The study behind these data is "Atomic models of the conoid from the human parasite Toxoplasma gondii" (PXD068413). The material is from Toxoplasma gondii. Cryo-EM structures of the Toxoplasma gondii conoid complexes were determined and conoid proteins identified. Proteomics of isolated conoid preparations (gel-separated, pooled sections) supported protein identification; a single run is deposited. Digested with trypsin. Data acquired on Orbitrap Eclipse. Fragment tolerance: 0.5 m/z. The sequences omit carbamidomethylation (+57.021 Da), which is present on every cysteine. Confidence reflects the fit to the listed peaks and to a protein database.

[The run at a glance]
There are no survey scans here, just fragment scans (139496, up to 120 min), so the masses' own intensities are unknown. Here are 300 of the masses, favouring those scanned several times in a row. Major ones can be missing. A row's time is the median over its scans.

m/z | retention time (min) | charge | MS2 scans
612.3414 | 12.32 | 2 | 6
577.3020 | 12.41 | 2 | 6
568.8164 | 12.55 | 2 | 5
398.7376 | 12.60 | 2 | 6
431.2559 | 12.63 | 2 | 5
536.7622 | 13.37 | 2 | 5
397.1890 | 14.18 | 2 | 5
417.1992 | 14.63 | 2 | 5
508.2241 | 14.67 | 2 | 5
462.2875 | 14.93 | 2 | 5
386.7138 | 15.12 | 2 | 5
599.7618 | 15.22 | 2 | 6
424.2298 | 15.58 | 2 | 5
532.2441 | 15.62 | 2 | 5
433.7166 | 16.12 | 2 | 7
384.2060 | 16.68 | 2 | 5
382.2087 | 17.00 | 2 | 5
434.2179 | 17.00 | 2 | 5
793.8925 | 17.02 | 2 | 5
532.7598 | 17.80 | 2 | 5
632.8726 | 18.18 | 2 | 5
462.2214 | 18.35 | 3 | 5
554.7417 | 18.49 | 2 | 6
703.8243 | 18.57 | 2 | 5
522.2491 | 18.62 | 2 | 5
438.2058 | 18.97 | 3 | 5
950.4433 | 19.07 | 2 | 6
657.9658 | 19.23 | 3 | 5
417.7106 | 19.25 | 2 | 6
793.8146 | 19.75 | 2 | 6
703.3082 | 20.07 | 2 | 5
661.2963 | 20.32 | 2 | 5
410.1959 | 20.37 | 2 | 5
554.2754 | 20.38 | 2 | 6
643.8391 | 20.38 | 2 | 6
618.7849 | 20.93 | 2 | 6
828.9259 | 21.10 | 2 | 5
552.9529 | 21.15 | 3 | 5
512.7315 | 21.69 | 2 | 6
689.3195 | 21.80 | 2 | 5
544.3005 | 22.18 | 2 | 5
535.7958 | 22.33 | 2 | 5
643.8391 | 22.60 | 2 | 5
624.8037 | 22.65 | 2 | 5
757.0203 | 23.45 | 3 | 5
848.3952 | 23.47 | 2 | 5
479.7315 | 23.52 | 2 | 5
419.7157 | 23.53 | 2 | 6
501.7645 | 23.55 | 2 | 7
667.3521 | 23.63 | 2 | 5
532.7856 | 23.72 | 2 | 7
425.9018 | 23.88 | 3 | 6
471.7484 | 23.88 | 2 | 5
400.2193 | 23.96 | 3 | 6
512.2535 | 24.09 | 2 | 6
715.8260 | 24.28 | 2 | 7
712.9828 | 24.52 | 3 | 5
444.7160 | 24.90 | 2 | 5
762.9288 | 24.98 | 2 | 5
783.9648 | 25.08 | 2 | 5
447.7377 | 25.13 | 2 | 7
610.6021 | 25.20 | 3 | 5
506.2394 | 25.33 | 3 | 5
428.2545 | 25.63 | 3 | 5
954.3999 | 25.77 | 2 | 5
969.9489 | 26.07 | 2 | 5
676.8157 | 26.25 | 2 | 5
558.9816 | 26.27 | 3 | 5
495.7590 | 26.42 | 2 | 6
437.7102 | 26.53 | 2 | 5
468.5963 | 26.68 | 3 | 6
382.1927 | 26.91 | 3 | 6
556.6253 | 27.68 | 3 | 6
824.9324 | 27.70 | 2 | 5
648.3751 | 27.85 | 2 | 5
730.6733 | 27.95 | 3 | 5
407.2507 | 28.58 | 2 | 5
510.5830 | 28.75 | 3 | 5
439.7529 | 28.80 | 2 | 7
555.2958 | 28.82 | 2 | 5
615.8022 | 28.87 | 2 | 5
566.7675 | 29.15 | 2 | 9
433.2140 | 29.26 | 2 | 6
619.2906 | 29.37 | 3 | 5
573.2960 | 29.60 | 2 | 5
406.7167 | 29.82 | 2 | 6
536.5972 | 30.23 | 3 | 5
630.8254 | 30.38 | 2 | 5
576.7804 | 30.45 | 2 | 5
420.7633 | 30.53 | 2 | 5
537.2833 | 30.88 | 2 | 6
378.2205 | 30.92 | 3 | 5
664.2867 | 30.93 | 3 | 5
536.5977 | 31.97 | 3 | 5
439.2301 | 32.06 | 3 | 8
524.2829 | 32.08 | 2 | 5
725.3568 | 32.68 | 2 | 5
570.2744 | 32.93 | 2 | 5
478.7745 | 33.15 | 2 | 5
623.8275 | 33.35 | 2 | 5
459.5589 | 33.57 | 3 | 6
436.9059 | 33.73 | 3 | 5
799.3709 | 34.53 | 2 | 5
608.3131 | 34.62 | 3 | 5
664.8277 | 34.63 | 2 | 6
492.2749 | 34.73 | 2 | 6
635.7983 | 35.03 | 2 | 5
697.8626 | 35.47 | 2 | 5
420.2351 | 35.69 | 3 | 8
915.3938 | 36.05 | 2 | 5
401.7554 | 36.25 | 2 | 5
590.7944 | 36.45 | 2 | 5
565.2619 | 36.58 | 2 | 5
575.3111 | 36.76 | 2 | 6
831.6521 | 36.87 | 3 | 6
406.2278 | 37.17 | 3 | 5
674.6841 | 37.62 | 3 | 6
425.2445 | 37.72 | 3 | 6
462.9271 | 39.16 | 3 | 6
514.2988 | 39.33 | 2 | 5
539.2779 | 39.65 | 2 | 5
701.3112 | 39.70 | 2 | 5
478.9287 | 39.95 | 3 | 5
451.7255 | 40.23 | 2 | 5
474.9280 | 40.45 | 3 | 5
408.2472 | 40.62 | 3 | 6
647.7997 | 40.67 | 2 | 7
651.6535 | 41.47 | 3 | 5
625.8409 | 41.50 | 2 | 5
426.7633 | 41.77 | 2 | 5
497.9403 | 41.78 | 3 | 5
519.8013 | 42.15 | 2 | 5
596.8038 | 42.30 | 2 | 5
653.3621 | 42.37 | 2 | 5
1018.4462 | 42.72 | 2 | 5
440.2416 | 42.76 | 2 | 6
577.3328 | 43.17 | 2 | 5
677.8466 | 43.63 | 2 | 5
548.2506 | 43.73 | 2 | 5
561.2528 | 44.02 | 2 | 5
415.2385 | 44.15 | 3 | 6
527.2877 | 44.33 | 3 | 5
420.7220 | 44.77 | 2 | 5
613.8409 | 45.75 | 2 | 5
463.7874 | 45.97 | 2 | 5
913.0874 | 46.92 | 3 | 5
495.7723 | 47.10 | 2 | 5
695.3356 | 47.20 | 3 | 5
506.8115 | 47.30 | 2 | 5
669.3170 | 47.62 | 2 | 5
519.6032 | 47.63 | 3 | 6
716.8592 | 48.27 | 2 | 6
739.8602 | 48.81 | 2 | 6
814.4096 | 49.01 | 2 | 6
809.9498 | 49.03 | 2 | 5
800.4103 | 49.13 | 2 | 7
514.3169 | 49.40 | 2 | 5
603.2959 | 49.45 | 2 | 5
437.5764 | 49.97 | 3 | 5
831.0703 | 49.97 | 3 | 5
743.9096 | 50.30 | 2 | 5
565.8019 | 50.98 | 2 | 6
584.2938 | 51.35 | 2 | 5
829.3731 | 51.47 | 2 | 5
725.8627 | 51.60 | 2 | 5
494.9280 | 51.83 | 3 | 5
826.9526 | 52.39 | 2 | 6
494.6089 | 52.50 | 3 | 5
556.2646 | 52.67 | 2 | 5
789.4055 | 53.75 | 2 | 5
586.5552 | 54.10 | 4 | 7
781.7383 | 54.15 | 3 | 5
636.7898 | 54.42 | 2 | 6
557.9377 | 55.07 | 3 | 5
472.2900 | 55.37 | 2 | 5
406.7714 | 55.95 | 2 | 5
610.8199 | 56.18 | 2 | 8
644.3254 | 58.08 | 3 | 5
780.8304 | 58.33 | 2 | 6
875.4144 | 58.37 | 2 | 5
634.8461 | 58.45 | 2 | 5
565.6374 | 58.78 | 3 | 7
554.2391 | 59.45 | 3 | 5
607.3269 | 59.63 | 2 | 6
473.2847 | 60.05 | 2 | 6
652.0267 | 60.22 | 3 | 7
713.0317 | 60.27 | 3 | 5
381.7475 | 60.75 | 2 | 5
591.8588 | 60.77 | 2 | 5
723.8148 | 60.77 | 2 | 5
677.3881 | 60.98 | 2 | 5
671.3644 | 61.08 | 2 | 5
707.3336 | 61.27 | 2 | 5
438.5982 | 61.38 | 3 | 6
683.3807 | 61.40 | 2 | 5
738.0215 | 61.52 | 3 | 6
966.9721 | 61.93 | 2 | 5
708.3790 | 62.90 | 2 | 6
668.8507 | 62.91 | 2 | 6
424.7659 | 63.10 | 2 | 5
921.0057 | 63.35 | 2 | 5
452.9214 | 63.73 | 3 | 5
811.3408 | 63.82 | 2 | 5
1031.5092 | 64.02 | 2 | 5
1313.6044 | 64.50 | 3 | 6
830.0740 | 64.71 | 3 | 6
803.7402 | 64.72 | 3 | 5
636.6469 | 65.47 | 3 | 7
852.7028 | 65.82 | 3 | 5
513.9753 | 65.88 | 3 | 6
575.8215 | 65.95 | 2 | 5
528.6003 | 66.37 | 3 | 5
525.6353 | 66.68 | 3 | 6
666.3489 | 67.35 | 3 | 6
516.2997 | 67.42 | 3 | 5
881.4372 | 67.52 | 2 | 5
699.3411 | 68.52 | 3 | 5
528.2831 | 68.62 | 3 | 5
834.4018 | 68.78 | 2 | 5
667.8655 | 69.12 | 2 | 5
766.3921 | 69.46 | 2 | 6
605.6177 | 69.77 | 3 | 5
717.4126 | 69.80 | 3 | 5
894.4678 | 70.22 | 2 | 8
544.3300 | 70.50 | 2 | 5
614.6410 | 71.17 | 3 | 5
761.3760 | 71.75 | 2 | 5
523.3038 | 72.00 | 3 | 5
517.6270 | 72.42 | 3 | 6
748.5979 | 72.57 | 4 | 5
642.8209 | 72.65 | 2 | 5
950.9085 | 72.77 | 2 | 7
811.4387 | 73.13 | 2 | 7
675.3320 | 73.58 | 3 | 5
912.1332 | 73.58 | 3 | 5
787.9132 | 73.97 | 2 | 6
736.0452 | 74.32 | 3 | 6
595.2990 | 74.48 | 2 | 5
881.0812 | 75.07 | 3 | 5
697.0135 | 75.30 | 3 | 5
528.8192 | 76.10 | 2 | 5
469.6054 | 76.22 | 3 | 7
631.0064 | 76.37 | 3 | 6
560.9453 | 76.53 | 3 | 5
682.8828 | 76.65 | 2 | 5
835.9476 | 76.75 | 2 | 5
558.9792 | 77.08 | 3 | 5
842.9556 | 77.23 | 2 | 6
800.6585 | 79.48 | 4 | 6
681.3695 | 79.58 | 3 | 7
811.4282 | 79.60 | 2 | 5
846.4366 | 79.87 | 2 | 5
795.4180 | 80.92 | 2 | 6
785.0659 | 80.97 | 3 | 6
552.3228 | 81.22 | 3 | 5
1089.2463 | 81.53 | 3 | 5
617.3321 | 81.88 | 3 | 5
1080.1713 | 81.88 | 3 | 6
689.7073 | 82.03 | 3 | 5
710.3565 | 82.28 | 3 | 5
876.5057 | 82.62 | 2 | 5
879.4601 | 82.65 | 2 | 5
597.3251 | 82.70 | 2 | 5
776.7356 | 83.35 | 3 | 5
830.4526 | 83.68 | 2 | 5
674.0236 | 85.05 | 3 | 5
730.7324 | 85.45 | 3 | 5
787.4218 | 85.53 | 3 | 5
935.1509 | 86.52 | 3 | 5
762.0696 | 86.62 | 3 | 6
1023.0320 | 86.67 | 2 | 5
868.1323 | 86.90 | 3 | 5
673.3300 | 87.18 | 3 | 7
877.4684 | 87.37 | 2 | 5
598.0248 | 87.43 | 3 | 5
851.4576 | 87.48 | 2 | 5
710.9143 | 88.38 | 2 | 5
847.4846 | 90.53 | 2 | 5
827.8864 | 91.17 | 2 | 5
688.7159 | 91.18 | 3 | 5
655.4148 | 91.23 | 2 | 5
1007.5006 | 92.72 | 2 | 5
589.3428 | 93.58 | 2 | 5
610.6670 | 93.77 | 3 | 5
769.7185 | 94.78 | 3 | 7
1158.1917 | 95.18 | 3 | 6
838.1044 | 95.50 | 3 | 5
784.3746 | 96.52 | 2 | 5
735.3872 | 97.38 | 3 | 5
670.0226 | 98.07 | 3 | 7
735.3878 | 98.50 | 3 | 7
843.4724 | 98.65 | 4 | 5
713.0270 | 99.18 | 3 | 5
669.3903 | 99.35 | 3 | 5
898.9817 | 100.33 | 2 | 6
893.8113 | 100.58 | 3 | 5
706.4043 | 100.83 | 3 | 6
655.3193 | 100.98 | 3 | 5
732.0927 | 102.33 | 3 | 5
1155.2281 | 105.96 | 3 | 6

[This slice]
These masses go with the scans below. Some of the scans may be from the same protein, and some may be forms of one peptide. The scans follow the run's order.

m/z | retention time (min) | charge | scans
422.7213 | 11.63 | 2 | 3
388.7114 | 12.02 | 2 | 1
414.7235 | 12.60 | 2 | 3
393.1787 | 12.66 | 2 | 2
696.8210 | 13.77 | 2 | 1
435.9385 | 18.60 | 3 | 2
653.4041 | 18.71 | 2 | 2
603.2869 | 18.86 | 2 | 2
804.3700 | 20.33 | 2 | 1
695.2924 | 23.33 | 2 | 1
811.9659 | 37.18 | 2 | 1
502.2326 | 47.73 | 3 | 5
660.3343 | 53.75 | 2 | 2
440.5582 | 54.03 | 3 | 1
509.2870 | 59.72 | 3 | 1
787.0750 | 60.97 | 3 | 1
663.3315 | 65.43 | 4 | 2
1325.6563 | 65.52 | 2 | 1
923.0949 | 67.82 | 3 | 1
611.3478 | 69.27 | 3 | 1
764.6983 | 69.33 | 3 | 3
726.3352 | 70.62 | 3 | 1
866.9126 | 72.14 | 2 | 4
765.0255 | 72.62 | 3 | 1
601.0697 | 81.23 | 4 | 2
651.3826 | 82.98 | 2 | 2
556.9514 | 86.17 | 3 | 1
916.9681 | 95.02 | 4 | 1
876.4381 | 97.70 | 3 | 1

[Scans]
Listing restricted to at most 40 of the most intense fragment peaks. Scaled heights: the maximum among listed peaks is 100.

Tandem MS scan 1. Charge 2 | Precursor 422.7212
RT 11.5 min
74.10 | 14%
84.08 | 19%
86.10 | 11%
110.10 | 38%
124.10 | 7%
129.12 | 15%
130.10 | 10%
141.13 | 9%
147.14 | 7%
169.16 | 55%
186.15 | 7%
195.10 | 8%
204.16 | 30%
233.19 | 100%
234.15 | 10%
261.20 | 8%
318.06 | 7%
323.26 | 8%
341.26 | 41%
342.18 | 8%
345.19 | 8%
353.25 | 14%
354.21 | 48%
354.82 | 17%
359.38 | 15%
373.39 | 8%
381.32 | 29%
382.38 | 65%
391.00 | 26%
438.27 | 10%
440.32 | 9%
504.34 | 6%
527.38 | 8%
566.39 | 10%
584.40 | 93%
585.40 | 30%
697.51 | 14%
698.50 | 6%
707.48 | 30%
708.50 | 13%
Ranked matches:
  M(ox)IGSVHGK (almost certain, 99%)
Protein: Eukaryotic porin protein (TGME49_263300, A0A125YUK0)
Assignments: 233.19 = a2, 584.40 = y6, 341.26 = y3, 110.10 = imm H, 204.16 = y2, 585.40 = y6 13C, 129.12 = y1-H2O, 697.51 = y7, 86.10 = imm L/I, 566.39 = y6-H2O, 440.32 = y4, 261.20 = b2, 527.38 = y5, 323.26 = y3-H2O, 318.06 = b3, 186.15 = y2-H2O, 147.14 = y1, 504.34 = b5

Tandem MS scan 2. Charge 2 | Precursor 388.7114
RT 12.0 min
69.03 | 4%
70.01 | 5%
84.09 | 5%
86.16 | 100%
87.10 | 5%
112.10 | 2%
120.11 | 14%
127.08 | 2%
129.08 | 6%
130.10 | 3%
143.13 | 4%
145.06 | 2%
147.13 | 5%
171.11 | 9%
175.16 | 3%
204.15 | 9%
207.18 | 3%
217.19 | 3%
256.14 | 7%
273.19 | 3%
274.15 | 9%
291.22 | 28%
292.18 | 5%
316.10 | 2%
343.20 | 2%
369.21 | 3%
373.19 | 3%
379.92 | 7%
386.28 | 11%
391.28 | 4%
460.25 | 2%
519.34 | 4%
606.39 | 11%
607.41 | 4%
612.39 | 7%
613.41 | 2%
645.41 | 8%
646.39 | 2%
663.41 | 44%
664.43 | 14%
Ranked matches:
  IGSEVSGK (almost certain, 99%)
Protein: Eukaryotic porin protein (TGME49_263300, A0A125YUK0)
Assignments: 663.41 = y7, 291.22 = y3, 664.43 = y7 13C, 606.39 = y6, 171.11 = b2, 274.15 = y3-NH3, 204.15 = y2, 645.41 = y7-H2O, 612.39 = b7-H2O, 129.08 = y1-H2O, 147.13 = y1, 143.13 = a2, 607.41 = y6 13C, 519.34 = y5, 373.19 = y4-NH3, 273.19 = y3-H2O, 369.21 = b4-H2O, 613.41 = b7-H2O 13C

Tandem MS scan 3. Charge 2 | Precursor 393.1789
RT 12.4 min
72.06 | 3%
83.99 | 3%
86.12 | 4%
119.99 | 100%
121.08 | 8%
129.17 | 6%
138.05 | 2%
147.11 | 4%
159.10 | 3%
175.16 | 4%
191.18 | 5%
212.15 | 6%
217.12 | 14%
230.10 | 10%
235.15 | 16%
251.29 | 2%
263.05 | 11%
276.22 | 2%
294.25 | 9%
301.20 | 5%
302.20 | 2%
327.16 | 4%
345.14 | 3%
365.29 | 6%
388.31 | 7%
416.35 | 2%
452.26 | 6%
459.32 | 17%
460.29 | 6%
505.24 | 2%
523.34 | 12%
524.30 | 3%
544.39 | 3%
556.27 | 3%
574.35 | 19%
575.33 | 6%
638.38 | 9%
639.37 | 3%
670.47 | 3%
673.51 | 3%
Ranked matches:
  FDASAM(ox)K (almost certain, 99%)
Protein: Eukaryotic porin protein (TGME49_263300, A0A125YUK0)
Assignments: 235.15 = a2, 523.34 = y5, 263.05 = b2, 294.25 = y2, 638.38 = y6, 129.17 = y1-H2O, 365.29 = y3, 452.26 = y4, 147.11 = y1, 524.30 = y5 13C, 276.22 = y2-H2O, 505.24 = y5-H2O

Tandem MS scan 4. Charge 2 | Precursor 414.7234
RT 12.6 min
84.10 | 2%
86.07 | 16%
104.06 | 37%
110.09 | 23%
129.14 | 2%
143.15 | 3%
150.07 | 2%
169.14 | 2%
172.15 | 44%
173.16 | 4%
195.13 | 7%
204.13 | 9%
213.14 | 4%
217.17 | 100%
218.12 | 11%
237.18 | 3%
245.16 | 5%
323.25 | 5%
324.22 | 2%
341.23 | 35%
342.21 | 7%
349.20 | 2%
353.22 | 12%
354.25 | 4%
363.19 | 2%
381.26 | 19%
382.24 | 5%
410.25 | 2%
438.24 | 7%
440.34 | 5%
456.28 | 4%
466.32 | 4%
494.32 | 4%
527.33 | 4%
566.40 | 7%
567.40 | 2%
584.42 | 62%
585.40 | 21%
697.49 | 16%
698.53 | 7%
Compared with scan 1, the neutral mass is about 16.00 Da lighter. Shared peaks include that scan's y2, y3, y4, y5, y6 and y7. Moved by the same mass: that scan's b2 to 245.16.
Ranked matches:
  MIGSVHGK (almost certain, 99%)
Protein: Eukaryotic porin protein (TGME49_263300, A0A125YUK0)
Assignments: 217.17 = a2, 584.42 = y6, 341.23 = y3, 110.09 = imm H, 585.40 = y6 13C, 697.49 = y7, 86.07 = imm L/I, 204.13 = y2, 698.53 = y7 13C, 566.40 = y6-H2O, 440.34 = y4, 323.25 = y3-H2O, 245.16 = b2, 527.33 = y5, 129.14 = y1-H2O, 349.20 = y7^2+

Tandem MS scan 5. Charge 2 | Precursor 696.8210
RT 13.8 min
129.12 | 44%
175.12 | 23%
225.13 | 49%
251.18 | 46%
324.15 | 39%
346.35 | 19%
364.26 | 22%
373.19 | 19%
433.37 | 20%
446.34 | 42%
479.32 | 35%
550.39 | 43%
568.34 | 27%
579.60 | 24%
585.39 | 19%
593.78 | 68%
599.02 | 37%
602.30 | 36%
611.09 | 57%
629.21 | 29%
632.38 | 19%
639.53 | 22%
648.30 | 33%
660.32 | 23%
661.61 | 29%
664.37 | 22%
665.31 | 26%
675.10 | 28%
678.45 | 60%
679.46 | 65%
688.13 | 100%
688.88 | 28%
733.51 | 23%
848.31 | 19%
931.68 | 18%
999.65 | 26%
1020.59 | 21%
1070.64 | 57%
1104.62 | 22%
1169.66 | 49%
Ranked matches:
  RTDGDDAGETLSR (highly likely, 90%)
Protein: Selenide, water dikinase (TGME49_280560, A0A125YUJ3)
Assignments: 688.13 = p-H2O^2+, 129.12 = a1, 568.34 = y11^2+, 733.51 = y7, 660.32 = b6, 175.12 = y1, 1020.59 = y10, 848.31 = y8, 373.19 = b3

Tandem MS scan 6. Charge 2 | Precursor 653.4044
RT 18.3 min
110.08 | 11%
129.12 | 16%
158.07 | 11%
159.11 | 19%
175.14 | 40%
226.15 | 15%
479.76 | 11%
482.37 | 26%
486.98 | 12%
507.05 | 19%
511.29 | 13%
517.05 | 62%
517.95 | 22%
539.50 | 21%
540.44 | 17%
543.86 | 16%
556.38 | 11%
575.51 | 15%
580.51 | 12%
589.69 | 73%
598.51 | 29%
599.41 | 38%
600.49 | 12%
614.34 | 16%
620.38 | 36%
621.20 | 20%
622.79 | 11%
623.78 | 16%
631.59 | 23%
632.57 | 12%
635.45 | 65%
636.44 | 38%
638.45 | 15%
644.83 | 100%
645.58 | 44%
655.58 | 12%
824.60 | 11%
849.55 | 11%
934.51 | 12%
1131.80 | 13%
Ranked matches:
  KPTIVERPPIR (almost certain, 99%)
Protein: Uncharacterized protein (TGME49_214575, A0A125YQL5)
Assignments: 644.83 = p-H2O^2+, 589.69 = y10^2+, 175.14 = y1, 482.37 = y4, 539.50 = b5, 226.15 = b2, 638.45 = y5, 1131.80 = b10, 580.51 = y10-H2O^2+, 849.55 = y7-NH3, 158.07 = y1-NH3, 824.60 = b7

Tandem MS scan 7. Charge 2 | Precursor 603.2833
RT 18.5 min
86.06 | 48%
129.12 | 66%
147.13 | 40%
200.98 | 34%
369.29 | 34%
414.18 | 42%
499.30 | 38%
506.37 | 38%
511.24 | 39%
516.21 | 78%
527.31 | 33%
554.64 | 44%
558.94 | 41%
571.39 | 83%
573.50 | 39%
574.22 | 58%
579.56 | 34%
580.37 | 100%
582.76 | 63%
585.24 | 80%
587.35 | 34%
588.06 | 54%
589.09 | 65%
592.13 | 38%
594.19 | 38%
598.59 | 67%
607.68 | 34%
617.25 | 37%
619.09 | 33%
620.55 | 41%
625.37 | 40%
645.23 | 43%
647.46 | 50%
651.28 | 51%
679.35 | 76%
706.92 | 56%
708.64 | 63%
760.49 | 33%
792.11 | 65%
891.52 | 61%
Ranked matches:
  SPDNLVSGM(ox)NR (about even, 50%)
  anything else (about even, 50%)
Protein: ATP-binding cassette sub-family E member 1, putative (TGME49_216790, A0A125YMA1), if the peptide is right
Assignments: 580.37 = y5, 679.35 = y6, 86.06 = imm L/I, 414.18 = b4, 511.24 = y9^2+, 594.19 = p-H2O^2+, 527.31 = b5

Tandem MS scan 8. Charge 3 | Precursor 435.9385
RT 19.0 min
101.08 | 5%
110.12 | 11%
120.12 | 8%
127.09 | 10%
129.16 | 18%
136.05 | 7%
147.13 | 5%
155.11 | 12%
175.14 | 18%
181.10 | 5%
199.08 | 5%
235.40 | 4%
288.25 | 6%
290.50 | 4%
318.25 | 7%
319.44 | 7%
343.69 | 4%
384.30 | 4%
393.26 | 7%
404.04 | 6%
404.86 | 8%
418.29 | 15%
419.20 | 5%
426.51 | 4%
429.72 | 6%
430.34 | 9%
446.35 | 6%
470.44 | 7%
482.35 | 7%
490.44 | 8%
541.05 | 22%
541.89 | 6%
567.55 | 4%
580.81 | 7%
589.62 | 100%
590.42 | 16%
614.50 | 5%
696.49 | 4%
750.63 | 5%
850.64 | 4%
The same neutral mass as scan 6, at another charge. Shared peaks include scan 6's y1, y4 and y10^2+.
Ranked matches:
  KPTIVERPPIR (almost certain, 99%)
Protein: Uncharacterized protein (TGME49_214575, A0A125YQL5)
Assignments: 589.62 = y10^2+, 541.05 = y9^2+, 175.14 = y1, 155.11 = b3-H2O^2+, 430.34 = p-H2O^3+, 490.44 = y8^2+, 482.35 = y4, 288.25 = y2, 101.08 = a1, 384.30 = y6^2+

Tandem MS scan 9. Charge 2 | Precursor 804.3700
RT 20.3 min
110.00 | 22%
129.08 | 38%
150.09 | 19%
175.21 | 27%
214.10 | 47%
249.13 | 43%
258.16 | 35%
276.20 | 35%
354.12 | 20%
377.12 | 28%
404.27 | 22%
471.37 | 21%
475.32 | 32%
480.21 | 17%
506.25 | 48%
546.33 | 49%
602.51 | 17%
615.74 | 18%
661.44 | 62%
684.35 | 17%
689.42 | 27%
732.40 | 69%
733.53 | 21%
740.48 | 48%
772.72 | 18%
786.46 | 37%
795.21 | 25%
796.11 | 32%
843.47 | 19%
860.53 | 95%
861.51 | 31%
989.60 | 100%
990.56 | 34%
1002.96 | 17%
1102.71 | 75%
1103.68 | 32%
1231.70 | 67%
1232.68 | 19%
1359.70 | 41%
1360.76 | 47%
Ranked matches:
  TM(ox)QELEQADAAQTR (almost certain, 99%)
Protein: Selenide, water dikinase (TGME49_280560, A0A125YUJ3)
Assignments: 989.60 = y9, 860.53 = y8, 1102.71 = y10, 732.40 = y7, 1231.70 = y11, 661.44 = y6, 546.33 = y5, 506.25 = b4, 249.13 = b2, 1359.70 = y12, 258.16 = y2-H2O, 276.20 = y2, 990.56 = y9 13C, 1103.68 = y10 13C, 475.32 = y4, 861.51 = y8 13C, 377.12 = b3, 175.21 = y1, 795.21 = p-H2O^2+, 404.27 = y3, 733.53 = y7 13C, 1232.68 = y11 13C, 843.47 = y8-NH3

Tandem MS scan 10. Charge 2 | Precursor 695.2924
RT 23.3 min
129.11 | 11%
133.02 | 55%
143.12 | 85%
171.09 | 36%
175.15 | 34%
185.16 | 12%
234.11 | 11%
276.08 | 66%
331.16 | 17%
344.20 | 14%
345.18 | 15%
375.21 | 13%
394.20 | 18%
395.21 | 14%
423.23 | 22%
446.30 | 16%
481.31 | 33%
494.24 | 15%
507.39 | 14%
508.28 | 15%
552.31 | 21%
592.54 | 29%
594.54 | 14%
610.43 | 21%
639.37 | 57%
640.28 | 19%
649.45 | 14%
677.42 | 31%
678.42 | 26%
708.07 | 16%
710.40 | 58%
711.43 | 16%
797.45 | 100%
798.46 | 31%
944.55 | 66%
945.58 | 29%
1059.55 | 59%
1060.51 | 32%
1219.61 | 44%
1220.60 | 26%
Ranked matches:
  AVCDFSASASCSK (almost certain, 99%)
Protein: vitamin-K-epoxide reductase (warfarin-sensitive) (TGME49_249760, A0A125YJX7)
Assignments: 797.45 = y8, 143.12 = a2, 944.55 = y9, 1059.55 = y10, 710.40 = y7, 639.37 = y6, 1219.61 = y11, 171.09 = b2, 481.31 = y4, 1060.51 = y10 13C, 798.46 = y8 13C, 945.58 = y9 13C, 1220.60 = y11 13C, 552.31 = y5, 610.43 = y11^2+, 640.28 = y6 13C, 394.20 = y3, 331.16 = b3, 711.43 = y7 13C, 446.30 = b4, 234.11 = y2, 129.11 = y1-H2O

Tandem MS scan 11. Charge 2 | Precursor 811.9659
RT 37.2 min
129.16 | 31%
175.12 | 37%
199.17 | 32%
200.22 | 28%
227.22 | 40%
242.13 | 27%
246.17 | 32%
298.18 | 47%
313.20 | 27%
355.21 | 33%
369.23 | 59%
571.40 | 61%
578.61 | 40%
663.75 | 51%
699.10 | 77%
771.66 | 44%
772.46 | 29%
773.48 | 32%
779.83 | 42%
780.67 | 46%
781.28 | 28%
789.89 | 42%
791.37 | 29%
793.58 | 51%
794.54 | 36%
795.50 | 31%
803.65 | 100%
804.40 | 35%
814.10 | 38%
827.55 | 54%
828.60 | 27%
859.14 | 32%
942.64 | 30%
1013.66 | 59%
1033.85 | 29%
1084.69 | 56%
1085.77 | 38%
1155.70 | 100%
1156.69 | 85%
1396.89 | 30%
Ranked matches:
  ILAAVAAADKQPVEAR (almost certain, 99%)
Protein: Selenide, water dikinase (TGME49_280560, A0A125YUJ3)
Assignments: 1155.70 = y11, 1156.69 = y11 13C, 699.10 = y14^2+, 571.40 = y5, 369.23 = b4, 1013.66 = y9, 1084.69 = y10, 827.55 = y7, 663.75 = y13^2+, 298.18 = b3, 578.61 = y11^2+, 227.22 = b2, 1085.77 = y10 13C, 175.12 = y1, 246.17 = y2, 199.17 = a2, 1396.89 = y14, 942.64 = y8, 828.60 = y7 13C

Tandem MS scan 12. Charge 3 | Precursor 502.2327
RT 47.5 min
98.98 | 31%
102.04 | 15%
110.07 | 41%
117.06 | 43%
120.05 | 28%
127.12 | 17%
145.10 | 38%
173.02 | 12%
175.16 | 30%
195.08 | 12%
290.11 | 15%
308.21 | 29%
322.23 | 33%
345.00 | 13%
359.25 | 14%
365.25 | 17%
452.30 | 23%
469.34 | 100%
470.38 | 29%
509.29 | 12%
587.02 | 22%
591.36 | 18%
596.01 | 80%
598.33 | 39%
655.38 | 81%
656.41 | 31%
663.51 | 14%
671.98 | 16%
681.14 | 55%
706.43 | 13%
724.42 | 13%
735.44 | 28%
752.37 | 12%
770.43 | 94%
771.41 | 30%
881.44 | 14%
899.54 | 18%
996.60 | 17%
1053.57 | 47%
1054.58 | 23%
Ranked matches: no peptide assigned

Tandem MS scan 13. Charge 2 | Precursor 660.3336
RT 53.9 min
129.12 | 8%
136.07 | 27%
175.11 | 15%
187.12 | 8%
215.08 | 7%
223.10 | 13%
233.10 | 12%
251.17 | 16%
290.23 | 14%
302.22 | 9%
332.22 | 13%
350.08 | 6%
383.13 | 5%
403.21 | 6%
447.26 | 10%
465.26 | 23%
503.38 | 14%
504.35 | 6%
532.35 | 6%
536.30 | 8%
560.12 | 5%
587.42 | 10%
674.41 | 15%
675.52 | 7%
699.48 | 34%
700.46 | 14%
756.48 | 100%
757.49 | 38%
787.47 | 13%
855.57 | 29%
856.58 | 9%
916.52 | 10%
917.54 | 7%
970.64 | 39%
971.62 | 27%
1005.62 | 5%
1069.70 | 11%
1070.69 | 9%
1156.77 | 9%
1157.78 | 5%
Ranked matches:
  YSVDVGPVNVDR (almost certain, 99%)
Protein: Uncharacterized protein (TGME49_214575, A0A125YQL5)
Assignments: 756.48 = y7, 970.64 = y9, 757.49 = y7 13C, 699.48 = y6, 855.57 = y8, 971.62 = y9 13C, 465.26 = b4, 251.17 = b2, 175.11 = y1, 290.23 = y2, 503.38 = y4, 223.10 = a2, 332.22 = b3-H2O, 233.10 = b2-H2O, 1069.70 = y10, 447.26 = b4-H2O, 856.58 = y8 13C, 1156.77 = y11, 1070.69 = y10 13C, 536.30 = a5, 504.35 = y4 13C, 1157.78 = y11 13C

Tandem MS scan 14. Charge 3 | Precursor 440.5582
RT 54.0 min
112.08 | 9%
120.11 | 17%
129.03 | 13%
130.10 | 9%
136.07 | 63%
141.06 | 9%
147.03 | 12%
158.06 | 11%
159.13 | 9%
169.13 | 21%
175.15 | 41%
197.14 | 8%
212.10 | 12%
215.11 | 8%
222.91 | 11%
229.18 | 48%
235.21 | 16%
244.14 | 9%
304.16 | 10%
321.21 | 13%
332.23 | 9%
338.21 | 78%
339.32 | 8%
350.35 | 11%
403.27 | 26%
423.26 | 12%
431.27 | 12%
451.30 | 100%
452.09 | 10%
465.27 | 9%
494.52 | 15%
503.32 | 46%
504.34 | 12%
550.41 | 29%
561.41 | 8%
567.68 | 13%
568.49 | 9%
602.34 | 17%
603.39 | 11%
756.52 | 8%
Same neutral mass as scan 13, at another charge and at about the same time. Recurring here: that scan's b4, y1, y4 and y7.
Ranked matches:
  YSVDVGPVNVDR (almost certain, 99%)
Protein: Uncharacterized protein (TGME49_214575, A0A125YQL5)
Assignments: 136.07 = imm Y, 503.32 = y4, 175.15 = y1, 602.34 = y5, 504.34 = y4 13C, 350.35 = y6^2+ or b3, 158.06 = y1-NH3, 332.23 = b3-H2O, 465.27 = b4, 756.52 = y7

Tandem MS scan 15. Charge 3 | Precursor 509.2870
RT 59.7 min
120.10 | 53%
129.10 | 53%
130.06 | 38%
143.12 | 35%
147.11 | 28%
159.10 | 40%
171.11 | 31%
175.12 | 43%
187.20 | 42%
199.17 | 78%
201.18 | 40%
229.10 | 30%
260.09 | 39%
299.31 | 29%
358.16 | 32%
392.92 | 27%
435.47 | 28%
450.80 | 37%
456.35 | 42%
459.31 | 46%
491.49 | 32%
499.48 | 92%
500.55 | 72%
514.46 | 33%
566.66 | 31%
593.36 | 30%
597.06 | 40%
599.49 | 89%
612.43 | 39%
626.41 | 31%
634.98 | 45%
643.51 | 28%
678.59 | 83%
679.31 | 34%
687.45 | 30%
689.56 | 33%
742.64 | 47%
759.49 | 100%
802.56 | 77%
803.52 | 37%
Ranked matches:
  QKTGNNVNAPKNLK (highly likely, 85%)
  anything else (less likely, 15%)
Protein: Apicomplexan specific protein (TGME49_216410, A0A125YJI0)
Assignments: 499.48 = y9^2+, 599.49 = y5, 129.10 = y1-H2O or b2^2+, 260.09 = y2, 358.16 = b3, 643.51 = b6, 147.11 = y1, 392.92 = y7^2+

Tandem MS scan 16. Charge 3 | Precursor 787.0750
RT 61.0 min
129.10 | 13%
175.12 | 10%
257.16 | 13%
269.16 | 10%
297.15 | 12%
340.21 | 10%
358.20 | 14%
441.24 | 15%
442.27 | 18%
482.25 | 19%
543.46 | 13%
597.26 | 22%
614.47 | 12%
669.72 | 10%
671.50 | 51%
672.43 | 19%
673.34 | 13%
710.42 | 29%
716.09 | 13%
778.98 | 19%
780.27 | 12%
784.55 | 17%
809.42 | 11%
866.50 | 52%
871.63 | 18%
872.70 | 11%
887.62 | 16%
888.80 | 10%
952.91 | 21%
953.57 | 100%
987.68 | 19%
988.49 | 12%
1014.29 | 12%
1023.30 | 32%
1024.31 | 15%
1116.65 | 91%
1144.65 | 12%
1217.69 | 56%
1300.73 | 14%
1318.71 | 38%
Ranked matches:
  GASVAAETLESGKDATSLGATPGLR (almost certain, 99%)
Protein: Selenide, water dikinase (TGME49_280560, A0A125YUJ3)
Assignments: 671.50 = y7, 1023.30 = y21^2+, 987.68 = y20^2+, 442.27 = y4, 871.63 = y9, 784.55 = y8, 887.62 = y18^2+, 716.09 = y15^2+, 543.46 = y5, 129.10 = b2, 1014.29 = y21-H2O^2+, 614.47 = y6, 872.70 = y9 13C, 175.12 = y1

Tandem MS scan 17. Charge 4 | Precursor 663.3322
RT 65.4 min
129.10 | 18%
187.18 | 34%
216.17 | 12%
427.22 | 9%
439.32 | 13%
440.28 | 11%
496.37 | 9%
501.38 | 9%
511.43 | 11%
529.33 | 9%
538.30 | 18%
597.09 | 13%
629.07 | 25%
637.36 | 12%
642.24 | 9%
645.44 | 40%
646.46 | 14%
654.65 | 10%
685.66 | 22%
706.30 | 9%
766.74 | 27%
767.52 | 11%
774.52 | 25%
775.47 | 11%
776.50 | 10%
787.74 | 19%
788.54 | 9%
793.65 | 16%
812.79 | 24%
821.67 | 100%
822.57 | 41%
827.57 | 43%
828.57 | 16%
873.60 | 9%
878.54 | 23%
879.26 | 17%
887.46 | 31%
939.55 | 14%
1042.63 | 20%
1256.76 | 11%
Ranked matches:
  VCDYVSATIGSQIDVSKPSNPDAVK (highly likely, 90%)
Protein: Eukaryotic porin protein (TGME49_263300, A0A125YUK0)
Assignments: 821.67 = y16^2+, 827.57 = y8, 629.07 = y12^2+, 685.66 = y13^2+, 1042.63 = y10, 129.10 = y1-H2O, 538.30 = b4, 828.57 = y8 13C, 637.36 = b5, 1256.76 = y12, 511.43 = y5-H2O, 706.30 = b6-H2O, 529.33 = y5

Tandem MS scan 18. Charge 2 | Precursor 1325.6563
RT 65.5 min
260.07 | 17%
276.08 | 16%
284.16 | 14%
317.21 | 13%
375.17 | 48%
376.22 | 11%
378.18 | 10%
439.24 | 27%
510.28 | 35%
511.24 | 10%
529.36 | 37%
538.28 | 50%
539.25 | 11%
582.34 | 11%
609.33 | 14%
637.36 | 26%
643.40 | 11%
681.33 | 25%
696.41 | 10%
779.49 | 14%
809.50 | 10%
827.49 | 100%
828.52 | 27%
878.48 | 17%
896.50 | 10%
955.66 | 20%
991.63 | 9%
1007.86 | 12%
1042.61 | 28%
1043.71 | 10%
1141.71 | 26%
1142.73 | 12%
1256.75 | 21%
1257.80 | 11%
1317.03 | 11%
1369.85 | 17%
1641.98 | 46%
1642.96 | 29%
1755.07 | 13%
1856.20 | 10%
The same neutral mass as scan 17, in a different charge state and at about the same time. Recurring here: that scan's b4, b5, y5, y8, y10 and y12.
Ranked matches:
  VCDYVSATIGSQIDVSKPSNPDAVK (almost certain, 99%)
Protein: Eukaryotic porin protein (TGME49_263300, A0A125YUK0)
Assignments: 827.49 = y8, 538.28 = b4, 375.17 = b3, 1641.98 = y16, 529.36 = y5, 510.28 = a4, 1642.96 = y16 13C, 1042.61 = y10, 828.52 = y8 13C, 637.36 = b5, 1141.71 = y11, 1256.75 = y12, 955.66 = y9, 1369.85 = y13, 260.07 = b2, 878.48 = b8-H2O, 609.33 = a5, 317.21 = y3, 1755.07 = y17, 1007.86 = y20^2+, 1142.73 = y11 13C, 539.25 = b4 13C, 1317.03 = p-H2O^2+, 376.22 = b3 13C, 643.40 = y6, 1257.80 = y12 13C, 1043.71 = y10 13C, 1856.20 = y18, 696.41 = a6, 896.50 = b8, 809.50 = y8-H2O, 991.63 = b9-H2O

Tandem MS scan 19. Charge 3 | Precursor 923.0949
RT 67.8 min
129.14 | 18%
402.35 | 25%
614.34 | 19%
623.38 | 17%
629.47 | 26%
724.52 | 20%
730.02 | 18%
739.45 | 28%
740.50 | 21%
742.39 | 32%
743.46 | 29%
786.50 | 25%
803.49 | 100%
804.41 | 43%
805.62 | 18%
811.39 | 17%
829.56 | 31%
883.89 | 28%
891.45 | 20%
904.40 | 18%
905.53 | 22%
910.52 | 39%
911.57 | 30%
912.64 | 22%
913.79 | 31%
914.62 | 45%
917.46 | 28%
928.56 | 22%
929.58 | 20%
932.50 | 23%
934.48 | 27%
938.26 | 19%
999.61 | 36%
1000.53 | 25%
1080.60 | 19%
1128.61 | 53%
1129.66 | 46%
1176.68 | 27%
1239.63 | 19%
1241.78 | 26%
Ranked matches: unassigned

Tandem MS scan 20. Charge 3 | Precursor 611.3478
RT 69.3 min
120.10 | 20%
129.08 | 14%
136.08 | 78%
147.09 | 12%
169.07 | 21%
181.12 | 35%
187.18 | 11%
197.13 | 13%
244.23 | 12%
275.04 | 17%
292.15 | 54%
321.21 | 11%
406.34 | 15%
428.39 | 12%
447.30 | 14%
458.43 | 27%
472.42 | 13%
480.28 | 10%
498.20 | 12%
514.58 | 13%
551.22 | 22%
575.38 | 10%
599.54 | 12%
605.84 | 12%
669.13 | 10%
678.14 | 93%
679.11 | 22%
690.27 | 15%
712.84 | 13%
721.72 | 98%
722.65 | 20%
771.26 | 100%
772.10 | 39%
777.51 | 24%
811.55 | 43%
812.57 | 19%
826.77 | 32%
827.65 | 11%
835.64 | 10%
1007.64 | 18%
Ranked matches:
  YQVSPSGLLRPSLLSSK (almost certain, 99%)
Protein: Selenide, water dikinase (TGME49_280560, A0A125YUJ3)
Assignments: 771.26 = y15^2+, 721.72 = y14^2+, 678.14 = y13^2+, 136.08 = imm Y, 292.15 = b2, 551.22 = b10^2+ or y16-H2O^3+, 275.04 = b2-NH3, 129.08 = y1-H2O, 514.58 = y15^3+, 147.09 = y1, 321.21 = y3, 575.38 = b5, 669.13 = y13-H2O^2+

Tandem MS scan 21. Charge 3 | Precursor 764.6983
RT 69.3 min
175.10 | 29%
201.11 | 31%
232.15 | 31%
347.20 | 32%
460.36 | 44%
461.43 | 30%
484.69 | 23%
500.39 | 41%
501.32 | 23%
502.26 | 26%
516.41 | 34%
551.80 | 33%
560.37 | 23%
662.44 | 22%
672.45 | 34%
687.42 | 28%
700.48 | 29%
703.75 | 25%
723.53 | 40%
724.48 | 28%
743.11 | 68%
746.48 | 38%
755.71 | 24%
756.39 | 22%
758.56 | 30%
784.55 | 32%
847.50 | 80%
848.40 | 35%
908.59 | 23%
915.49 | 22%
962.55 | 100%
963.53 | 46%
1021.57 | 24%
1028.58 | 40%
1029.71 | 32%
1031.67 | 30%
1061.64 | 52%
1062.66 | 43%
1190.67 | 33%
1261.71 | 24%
Ranked matches:
  TTDNKSAELAAEVDCNLLDGR (almost certain, 99%)
Protein: Eukaryotic porin protein (TGME49_263300, A0A125YUK0)
Assignments: 962.55 = y8, 847.50 = y7 or b8, 1061.64 = y9, 963.53 = y8 13C, 460.36 = y4, 1062.66 = y9 13C, 723.53 = y13^2+ or b14^2+, 516.41 = b10^2+, 1190.67 = y10, 551.80 = b11^2+, 347.20 = y3, 232.15 = y2, 1031.67 = b10, 700.48 = b7-H2O, 175.10 = y1 or a2, 687.42 = y6, 1261.71 = y11, 560.37 = b5

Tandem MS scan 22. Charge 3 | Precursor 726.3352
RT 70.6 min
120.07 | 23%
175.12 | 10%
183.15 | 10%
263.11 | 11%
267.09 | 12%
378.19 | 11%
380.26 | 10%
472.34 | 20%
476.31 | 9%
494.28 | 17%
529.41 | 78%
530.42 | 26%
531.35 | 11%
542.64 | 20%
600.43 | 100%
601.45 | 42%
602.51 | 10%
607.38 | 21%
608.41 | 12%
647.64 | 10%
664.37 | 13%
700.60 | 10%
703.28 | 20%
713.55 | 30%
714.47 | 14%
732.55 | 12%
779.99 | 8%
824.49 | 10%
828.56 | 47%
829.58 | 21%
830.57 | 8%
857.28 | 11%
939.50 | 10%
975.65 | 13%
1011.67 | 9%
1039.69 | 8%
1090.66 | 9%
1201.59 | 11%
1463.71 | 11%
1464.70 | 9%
Ranked matches: no reliable match

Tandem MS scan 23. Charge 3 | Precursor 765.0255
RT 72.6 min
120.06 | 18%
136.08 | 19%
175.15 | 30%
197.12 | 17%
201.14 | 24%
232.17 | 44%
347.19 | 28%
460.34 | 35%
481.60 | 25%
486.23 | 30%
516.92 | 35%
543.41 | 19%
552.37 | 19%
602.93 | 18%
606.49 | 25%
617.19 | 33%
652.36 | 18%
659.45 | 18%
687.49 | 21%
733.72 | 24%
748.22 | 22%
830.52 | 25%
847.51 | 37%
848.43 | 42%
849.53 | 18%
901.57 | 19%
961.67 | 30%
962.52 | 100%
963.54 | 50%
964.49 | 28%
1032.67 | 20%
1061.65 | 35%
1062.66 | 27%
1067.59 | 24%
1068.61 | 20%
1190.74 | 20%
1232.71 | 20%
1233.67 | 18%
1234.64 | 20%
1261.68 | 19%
Compared with scan 21, this peptide measures about 0.98 Da heavier. The peaks in common include scan 21's y2, y3, y4, y6, y8, y9, y10 and y11.
Ranked matches:
  TTDN(deam)KSAELAAEVDCNLLDGR (highly likely, 90%)
Protein: Eukaryotic porin protein (TGME49_263300, A0A125YUK0)
Assignments: 962.52 = y8, 963.54 = y8 13C, 232.17 = y2, 848.43 = b8, 847.51 = y7, 460.34 = y4, 516.92 = b10^2+, 1061.65 = y9, 617.19 = b12^2+, 175.15 = y1 or a2, 961.67 = b9, 347.19 = y3, 1062.66 = y9 13C, 830.52 = b8-H2O or y7-NH3, 481.60 = b9^2+, 687.49 = y6, 1190.74 = y10, 1232.71 = b12, 1032.67 = b10, 1261.68 = y11, 543.41 = b5-H2O or b11-H2O^2+, 552.37 = b11^2+, 659.45 = y18^3+, 849.53 = b8 13C, 1233.67 = b12 13C

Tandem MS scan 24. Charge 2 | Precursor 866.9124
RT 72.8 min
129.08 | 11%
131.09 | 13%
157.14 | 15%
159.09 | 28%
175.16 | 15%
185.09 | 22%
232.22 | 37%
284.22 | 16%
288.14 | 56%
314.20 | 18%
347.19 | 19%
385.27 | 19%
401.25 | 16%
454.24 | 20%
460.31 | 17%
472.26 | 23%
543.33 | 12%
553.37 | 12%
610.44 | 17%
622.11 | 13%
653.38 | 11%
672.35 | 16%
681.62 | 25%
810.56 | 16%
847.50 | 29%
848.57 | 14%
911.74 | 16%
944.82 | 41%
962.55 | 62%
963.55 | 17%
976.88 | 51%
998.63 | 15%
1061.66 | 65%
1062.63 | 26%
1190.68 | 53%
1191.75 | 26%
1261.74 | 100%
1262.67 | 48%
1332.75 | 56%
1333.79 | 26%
Relative to scan 21, this peptide measures about 559.26 Da lighter. The peaks in common include scan 21's y2, y3, y4, y8, y9, y10 and y11. Shifted by that mass: scan 21's b10 to 472.26 (b5 here).
Ranked matches:
  SAELAAEVDCNLLDGR (almost certain, 99%)
Protein: Eukaryotic porin protein (TGME49_263300, A0A125YUK0)
Assignments: 1261.74 = y11, 1061.66 = y9, 962.55 = y8, 1332.75 = y12, 288.14 = b3, 1190.68 = y10, 1262.67 = y11 13C, 232.22 = y2, 847.50 = y7, 159.09 = b2, 1191.75 = y10 13C, 1333.79 = y12 13C, 1062.63 = y9 13C, 472.26 = b5, 454.24 = b5-H2O, 347.19 = y3, 460.31 = y4, 963.55 = y8 13C, 401.25 = b4, 672.35 = b7, 175.16 = y1, 157.14 = y1-H2O, 848.57 = y7 13C, 131.09 = a2, 543.33 = b6

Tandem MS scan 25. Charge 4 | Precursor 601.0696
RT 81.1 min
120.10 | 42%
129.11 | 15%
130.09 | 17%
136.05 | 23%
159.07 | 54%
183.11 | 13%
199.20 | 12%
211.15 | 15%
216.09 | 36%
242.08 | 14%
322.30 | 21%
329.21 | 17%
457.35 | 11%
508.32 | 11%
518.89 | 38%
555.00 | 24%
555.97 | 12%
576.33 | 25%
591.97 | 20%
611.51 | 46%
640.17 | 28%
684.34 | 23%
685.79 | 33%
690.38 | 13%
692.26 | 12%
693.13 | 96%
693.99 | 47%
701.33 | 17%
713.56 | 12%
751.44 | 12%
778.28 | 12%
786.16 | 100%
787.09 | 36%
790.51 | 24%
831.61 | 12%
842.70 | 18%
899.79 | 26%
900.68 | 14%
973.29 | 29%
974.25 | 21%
Ranked matches:
  TNIQFGGLWYLNDKKDTFLK (almost certain, 99%)
Protein: Eukaryotic porin protein (TGME49_263300, A0A125YUK0)
Assignments: 786.16 = y12^2+, 693.13 = y11^2+, 159.07 = imm W, 611.51 = y10^2+, 120.10 = imm F, 216.09 = b2, 973.29 = y16^2+, 899.79 = y15^2+, 576.33 = a5, 555.00 = y9^2+, 136.05 = imm Y, 842.70 = y13^2+, 701.33 = b7-NH3, 329.21 = b3, 130.09 = y1-NH3, 129.11 = y1-H2O, 690.38 = a7, 751.44 = y6, 831.61 = b8, 457.35 = b4, 508.32 = y4

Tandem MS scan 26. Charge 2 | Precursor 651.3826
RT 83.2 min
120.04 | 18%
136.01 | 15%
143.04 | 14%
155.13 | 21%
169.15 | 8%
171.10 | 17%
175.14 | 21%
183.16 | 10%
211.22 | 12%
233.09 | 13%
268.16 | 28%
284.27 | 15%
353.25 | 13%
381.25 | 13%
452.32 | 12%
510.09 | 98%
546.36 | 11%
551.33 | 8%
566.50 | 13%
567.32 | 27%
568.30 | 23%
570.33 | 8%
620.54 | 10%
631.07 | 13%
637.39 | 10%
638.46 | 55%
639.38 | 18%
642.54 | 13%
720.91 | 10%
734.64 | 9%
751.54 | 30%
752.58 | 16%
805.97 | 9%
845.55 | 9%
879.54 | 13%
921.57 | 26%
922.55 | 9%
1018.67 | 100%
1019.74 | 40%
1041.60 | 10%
Ranked matches:
  GLLPGLLAGAYTR (almost certain, 99%)
Protein: Selenide, water dikinase (TGME49_280560, A0A125YUJ3)
Assignments: 1018.67 = y10, 510.09 = y10^2+, 638.46 = y6, 1019.74 = y10 13C, 751.54 = y7, 567.32 = y5, 921.57 = y9, 175.14 = y1, 639.38 = y6 13C, 171.10 = b2, 752.58 = y7 13C, 284.27 = b3, 136.01 = imm Y, 642.54 = p-H2O^2+, 566.50 = y11^2+, 353.25 = a4, 381.25 = b4, 452.32 = y9-H2O^2+, 922.55 = y9 13C, 845.55 = b10-H2O, 551.33 = b6

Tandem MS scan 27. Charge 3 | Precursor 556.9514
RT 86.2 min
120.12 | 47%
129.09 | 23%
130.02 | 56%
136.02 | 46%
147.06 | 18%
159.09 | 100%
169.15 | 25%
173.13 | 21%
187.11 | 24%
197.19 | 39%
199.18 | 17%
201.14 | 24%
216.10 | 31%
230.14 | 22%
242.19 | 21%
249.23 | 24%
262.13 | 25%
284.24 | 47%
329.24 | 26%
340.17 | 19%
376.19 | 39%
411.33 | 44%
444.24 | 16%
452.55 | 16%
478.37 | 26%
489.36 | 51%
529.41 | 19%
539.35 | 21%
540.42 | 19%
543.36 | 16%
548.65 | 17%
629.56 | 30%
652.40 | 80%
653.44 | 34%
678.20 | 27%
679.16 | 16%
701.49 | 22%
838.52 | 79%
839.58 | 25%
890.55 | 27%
Ranked matches:
  TNIQFGGLWYLNDK (almost certain, 99%)
Protein: Eukaryotic porin protein (TGME49_263300, A0A125YUK0)
Assignments: 159.09 = imm W, 652.40 = y5, 838.52 = y6, 489.36 = y4, 120.12 = imm F, 136.02 = imm Y, 376.19 = y3, 653.44 = y5 13C, 216.10 = b2, 329.24 = b3, 839.58 = y6 13C, 262.13 = y2, 129.09 = y1-H2O, 147.06 = y1, 199.18 = b2-NH3

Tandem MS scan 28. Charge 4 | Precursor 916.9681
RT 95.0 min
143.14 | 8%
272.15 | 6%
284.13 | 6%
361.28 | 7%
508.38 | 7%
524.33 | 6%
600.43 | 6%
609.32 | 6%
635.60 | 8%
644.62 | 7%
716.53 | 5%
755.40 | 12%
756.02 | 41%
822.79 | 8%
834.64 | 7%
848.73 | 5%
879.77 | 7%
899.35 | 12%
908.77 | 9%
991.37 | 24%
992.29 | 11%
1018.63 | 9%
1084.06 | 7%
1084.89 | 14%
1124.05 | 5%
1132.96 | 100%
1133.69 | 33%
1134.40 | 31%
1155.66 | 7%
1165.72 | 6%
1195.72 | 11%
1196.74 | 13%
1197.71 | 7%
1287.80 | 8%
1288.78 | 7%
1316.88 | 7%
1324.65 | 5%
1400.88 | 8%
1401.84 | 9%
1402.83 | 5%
Ranked matches: none found

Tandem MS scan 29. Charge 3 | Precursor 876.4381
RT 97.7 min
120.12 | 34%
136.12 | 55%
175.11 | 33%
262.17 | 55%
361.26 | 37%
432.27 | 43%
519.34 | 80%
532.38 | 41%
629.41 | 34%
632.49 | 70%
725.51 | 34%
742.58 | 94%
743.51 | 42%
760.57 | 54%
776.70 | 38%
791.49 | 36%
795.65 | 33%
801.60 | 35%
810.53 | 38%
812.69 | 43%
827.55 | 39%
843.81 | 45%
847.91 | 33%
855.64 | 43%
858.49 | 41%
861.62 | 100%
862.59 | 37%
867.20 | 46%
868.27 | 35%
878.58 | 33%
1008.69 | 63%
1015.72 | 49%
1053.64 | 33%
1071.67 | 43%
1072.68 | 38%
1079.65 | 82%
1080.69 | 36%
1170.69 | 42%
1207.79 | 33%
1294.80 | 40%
Ranked matches:
  ISAQDQVLSEVYSQAM(ox)TQLSAVSR (almost certain, 99%)
Protein: Vacuolar atp synthase subunit e, putative (TGME49_305290, S8EVC9)
Assignments: 861.62 = y8, 742.58 = b7, 1079.65 = y10, 519.34 = y5, 632.49 = y6, 1008.69 = y9, 262.17 = y2, 136.12 = imm Y, 760.57 = y7, 843.81 = y15^2+, 855.64 = b8, 1071.67 = b10, 432.27 = y4, 743.51 = b7 13C, 1170.69 = b11, 1294.80 = y12, 810.53 = b15^2+, 361.26 = y3, 862.59 = y8 13C, 1080.69 = y10 13C, 801.60 = b15-H2O^2+, 725.51 = b7-NH3, 1207.79 = y11, 175.11 = y1, 1053.64 = b10-H2O

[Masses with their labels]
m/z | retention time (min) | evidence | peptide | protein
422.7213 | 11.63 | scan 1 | M(ox)IGSVHGK | Eukaryotic porin protein (A0A125YUK0)
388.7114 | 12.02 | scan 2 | IGSEVSGK | Eukaryotic porin protein (A0A125YUK0)
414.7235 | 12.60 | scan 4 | MIGSVHGK | Eukaryotic porin protein (A0A125YUK0)
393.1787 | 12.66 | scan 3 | FDASAM(ox)K | Eukaryotic porin protein (A0A125YUK0)
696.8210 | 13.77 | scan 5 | RTDGDDAGETLSR | Selenide, water dikinase (A0A125YUJ3)
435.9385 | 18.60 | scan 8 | KPTIVERPPIR | Uncharacterized protein (A0A125YQL5)
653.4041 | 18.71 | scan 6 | KPTIVERPPIR | Uncharacterized protein (A0A125YQL5)
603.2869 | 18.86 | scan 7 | SPDNLVSGM(ox)NR (only a guess) | ATP-binding cassette sub-family E member 1, putative (A0A125YMA1), if the peptide is right
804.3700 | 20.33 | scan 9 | TM(ox)QELEQADAAQTR | Selenide, water dikinase (A0A125YUJ3)
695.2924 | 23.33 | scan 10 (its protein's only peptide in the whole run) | AVCDFSASASCSK | vitamin-K-epoxide reductase (warfarin-sensitive) (A0A125YJX7) (rests on one peptide)
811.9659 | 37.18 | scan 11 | ILAAVAAADKQPVEAR | Selenide, water dikinase (A0A125YUJ3)
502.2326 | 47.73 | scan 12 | unknown | -
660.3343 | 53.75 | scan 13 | YSVDVGPVNVDR | Uncharacterized protein (A0A125YQL5)
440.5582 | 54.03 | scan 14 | YSVDVGPVNVDR | Uncharacterized protein (A0A125YQL5)
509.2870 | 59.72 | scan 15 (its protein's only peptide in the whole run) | QKTGNNVNAPKNLK | Apicomplexan specific protein (A0A125YJI0) (rests on one peptide)
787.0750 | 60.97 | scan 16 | GASVAAETLESGKDATSLGATPGLR | Selenide, water dikinase (A0A125YUJ3)
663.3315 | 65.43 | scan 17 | VCDYVSATIGSQIDVSKPSNPDAVK | Eukaryotic porin protein (A0A125YUK0)
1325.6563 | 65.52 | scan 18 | VCDYVSATIGSQIDVSKPSNPDAVK | Eukaryotic porin protein (A0A125YUK0)
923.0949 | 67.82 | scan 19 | unknown | -
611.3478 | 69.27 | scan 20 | YQVSPSGLLRPSLLSSK | Selenide, water dikinase (A0A125YUJ3)
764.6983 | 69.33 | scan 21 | TTDNKSAELAAEVDCNLLDGR | Eukaryotic porin protein (A0A125YUK0)
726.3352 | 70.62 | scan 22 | unknown | -
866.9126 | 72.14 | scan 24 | SAELAAEVDCNLLDGR | Eukaryotic porin protein (A0A125YUK0)
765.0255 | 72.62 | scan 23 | TTDN(deam)KSAELAAEVDCNLLDGR | Eukaryotic porin protein (A0A125YUK0)
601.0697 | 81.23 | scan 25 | TNIQFGGLWYLNDKKDTFLK | Eukaryotic porin protein (A0A125YUK0)
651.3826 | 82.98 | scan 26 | GLLPGLLAGAYTR | Selenide, water dikinase (A0A125YUJ3)
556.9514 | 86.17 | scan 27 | TNIQFGGLWYLNDK | Eukaryotic porin protein (A0A125YUK0)
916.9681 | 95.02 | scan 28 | unknown | -
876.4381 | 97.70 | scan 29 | ISAQDQVLSEVYSQAM(ox)TQLSAVSR | Vacuolar atp synthase subunit e, putative (S8EVC9)

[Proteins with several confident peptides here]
- Scans 1, 2, 3, 4, 17, 18, 21, 23, 24, 25 and 27: 8 peptides of Eukaryotic porin protein (TGME49_263300, A0A125YUK0). These scans cover residues 144-158, 192-240 and 257-281 of its 290 residues.
- Scans 5, 9, 11, 16, 20 and 26: 6 peptides of Selenide, water dikinase (TGME49_280560, A0A125YUJ3). These scans cover residues 60-72, 522-534, 597-613, 753-766, 777-801 and 1106-1121 of its 1298 residues.
- Scans 6, 8, 13 and 14: 2 peptides of Uncharacterized protein (TGME49_214575, A0A125YQL5). These scans cover residues 7-17 and 22-33 of its 92 residues.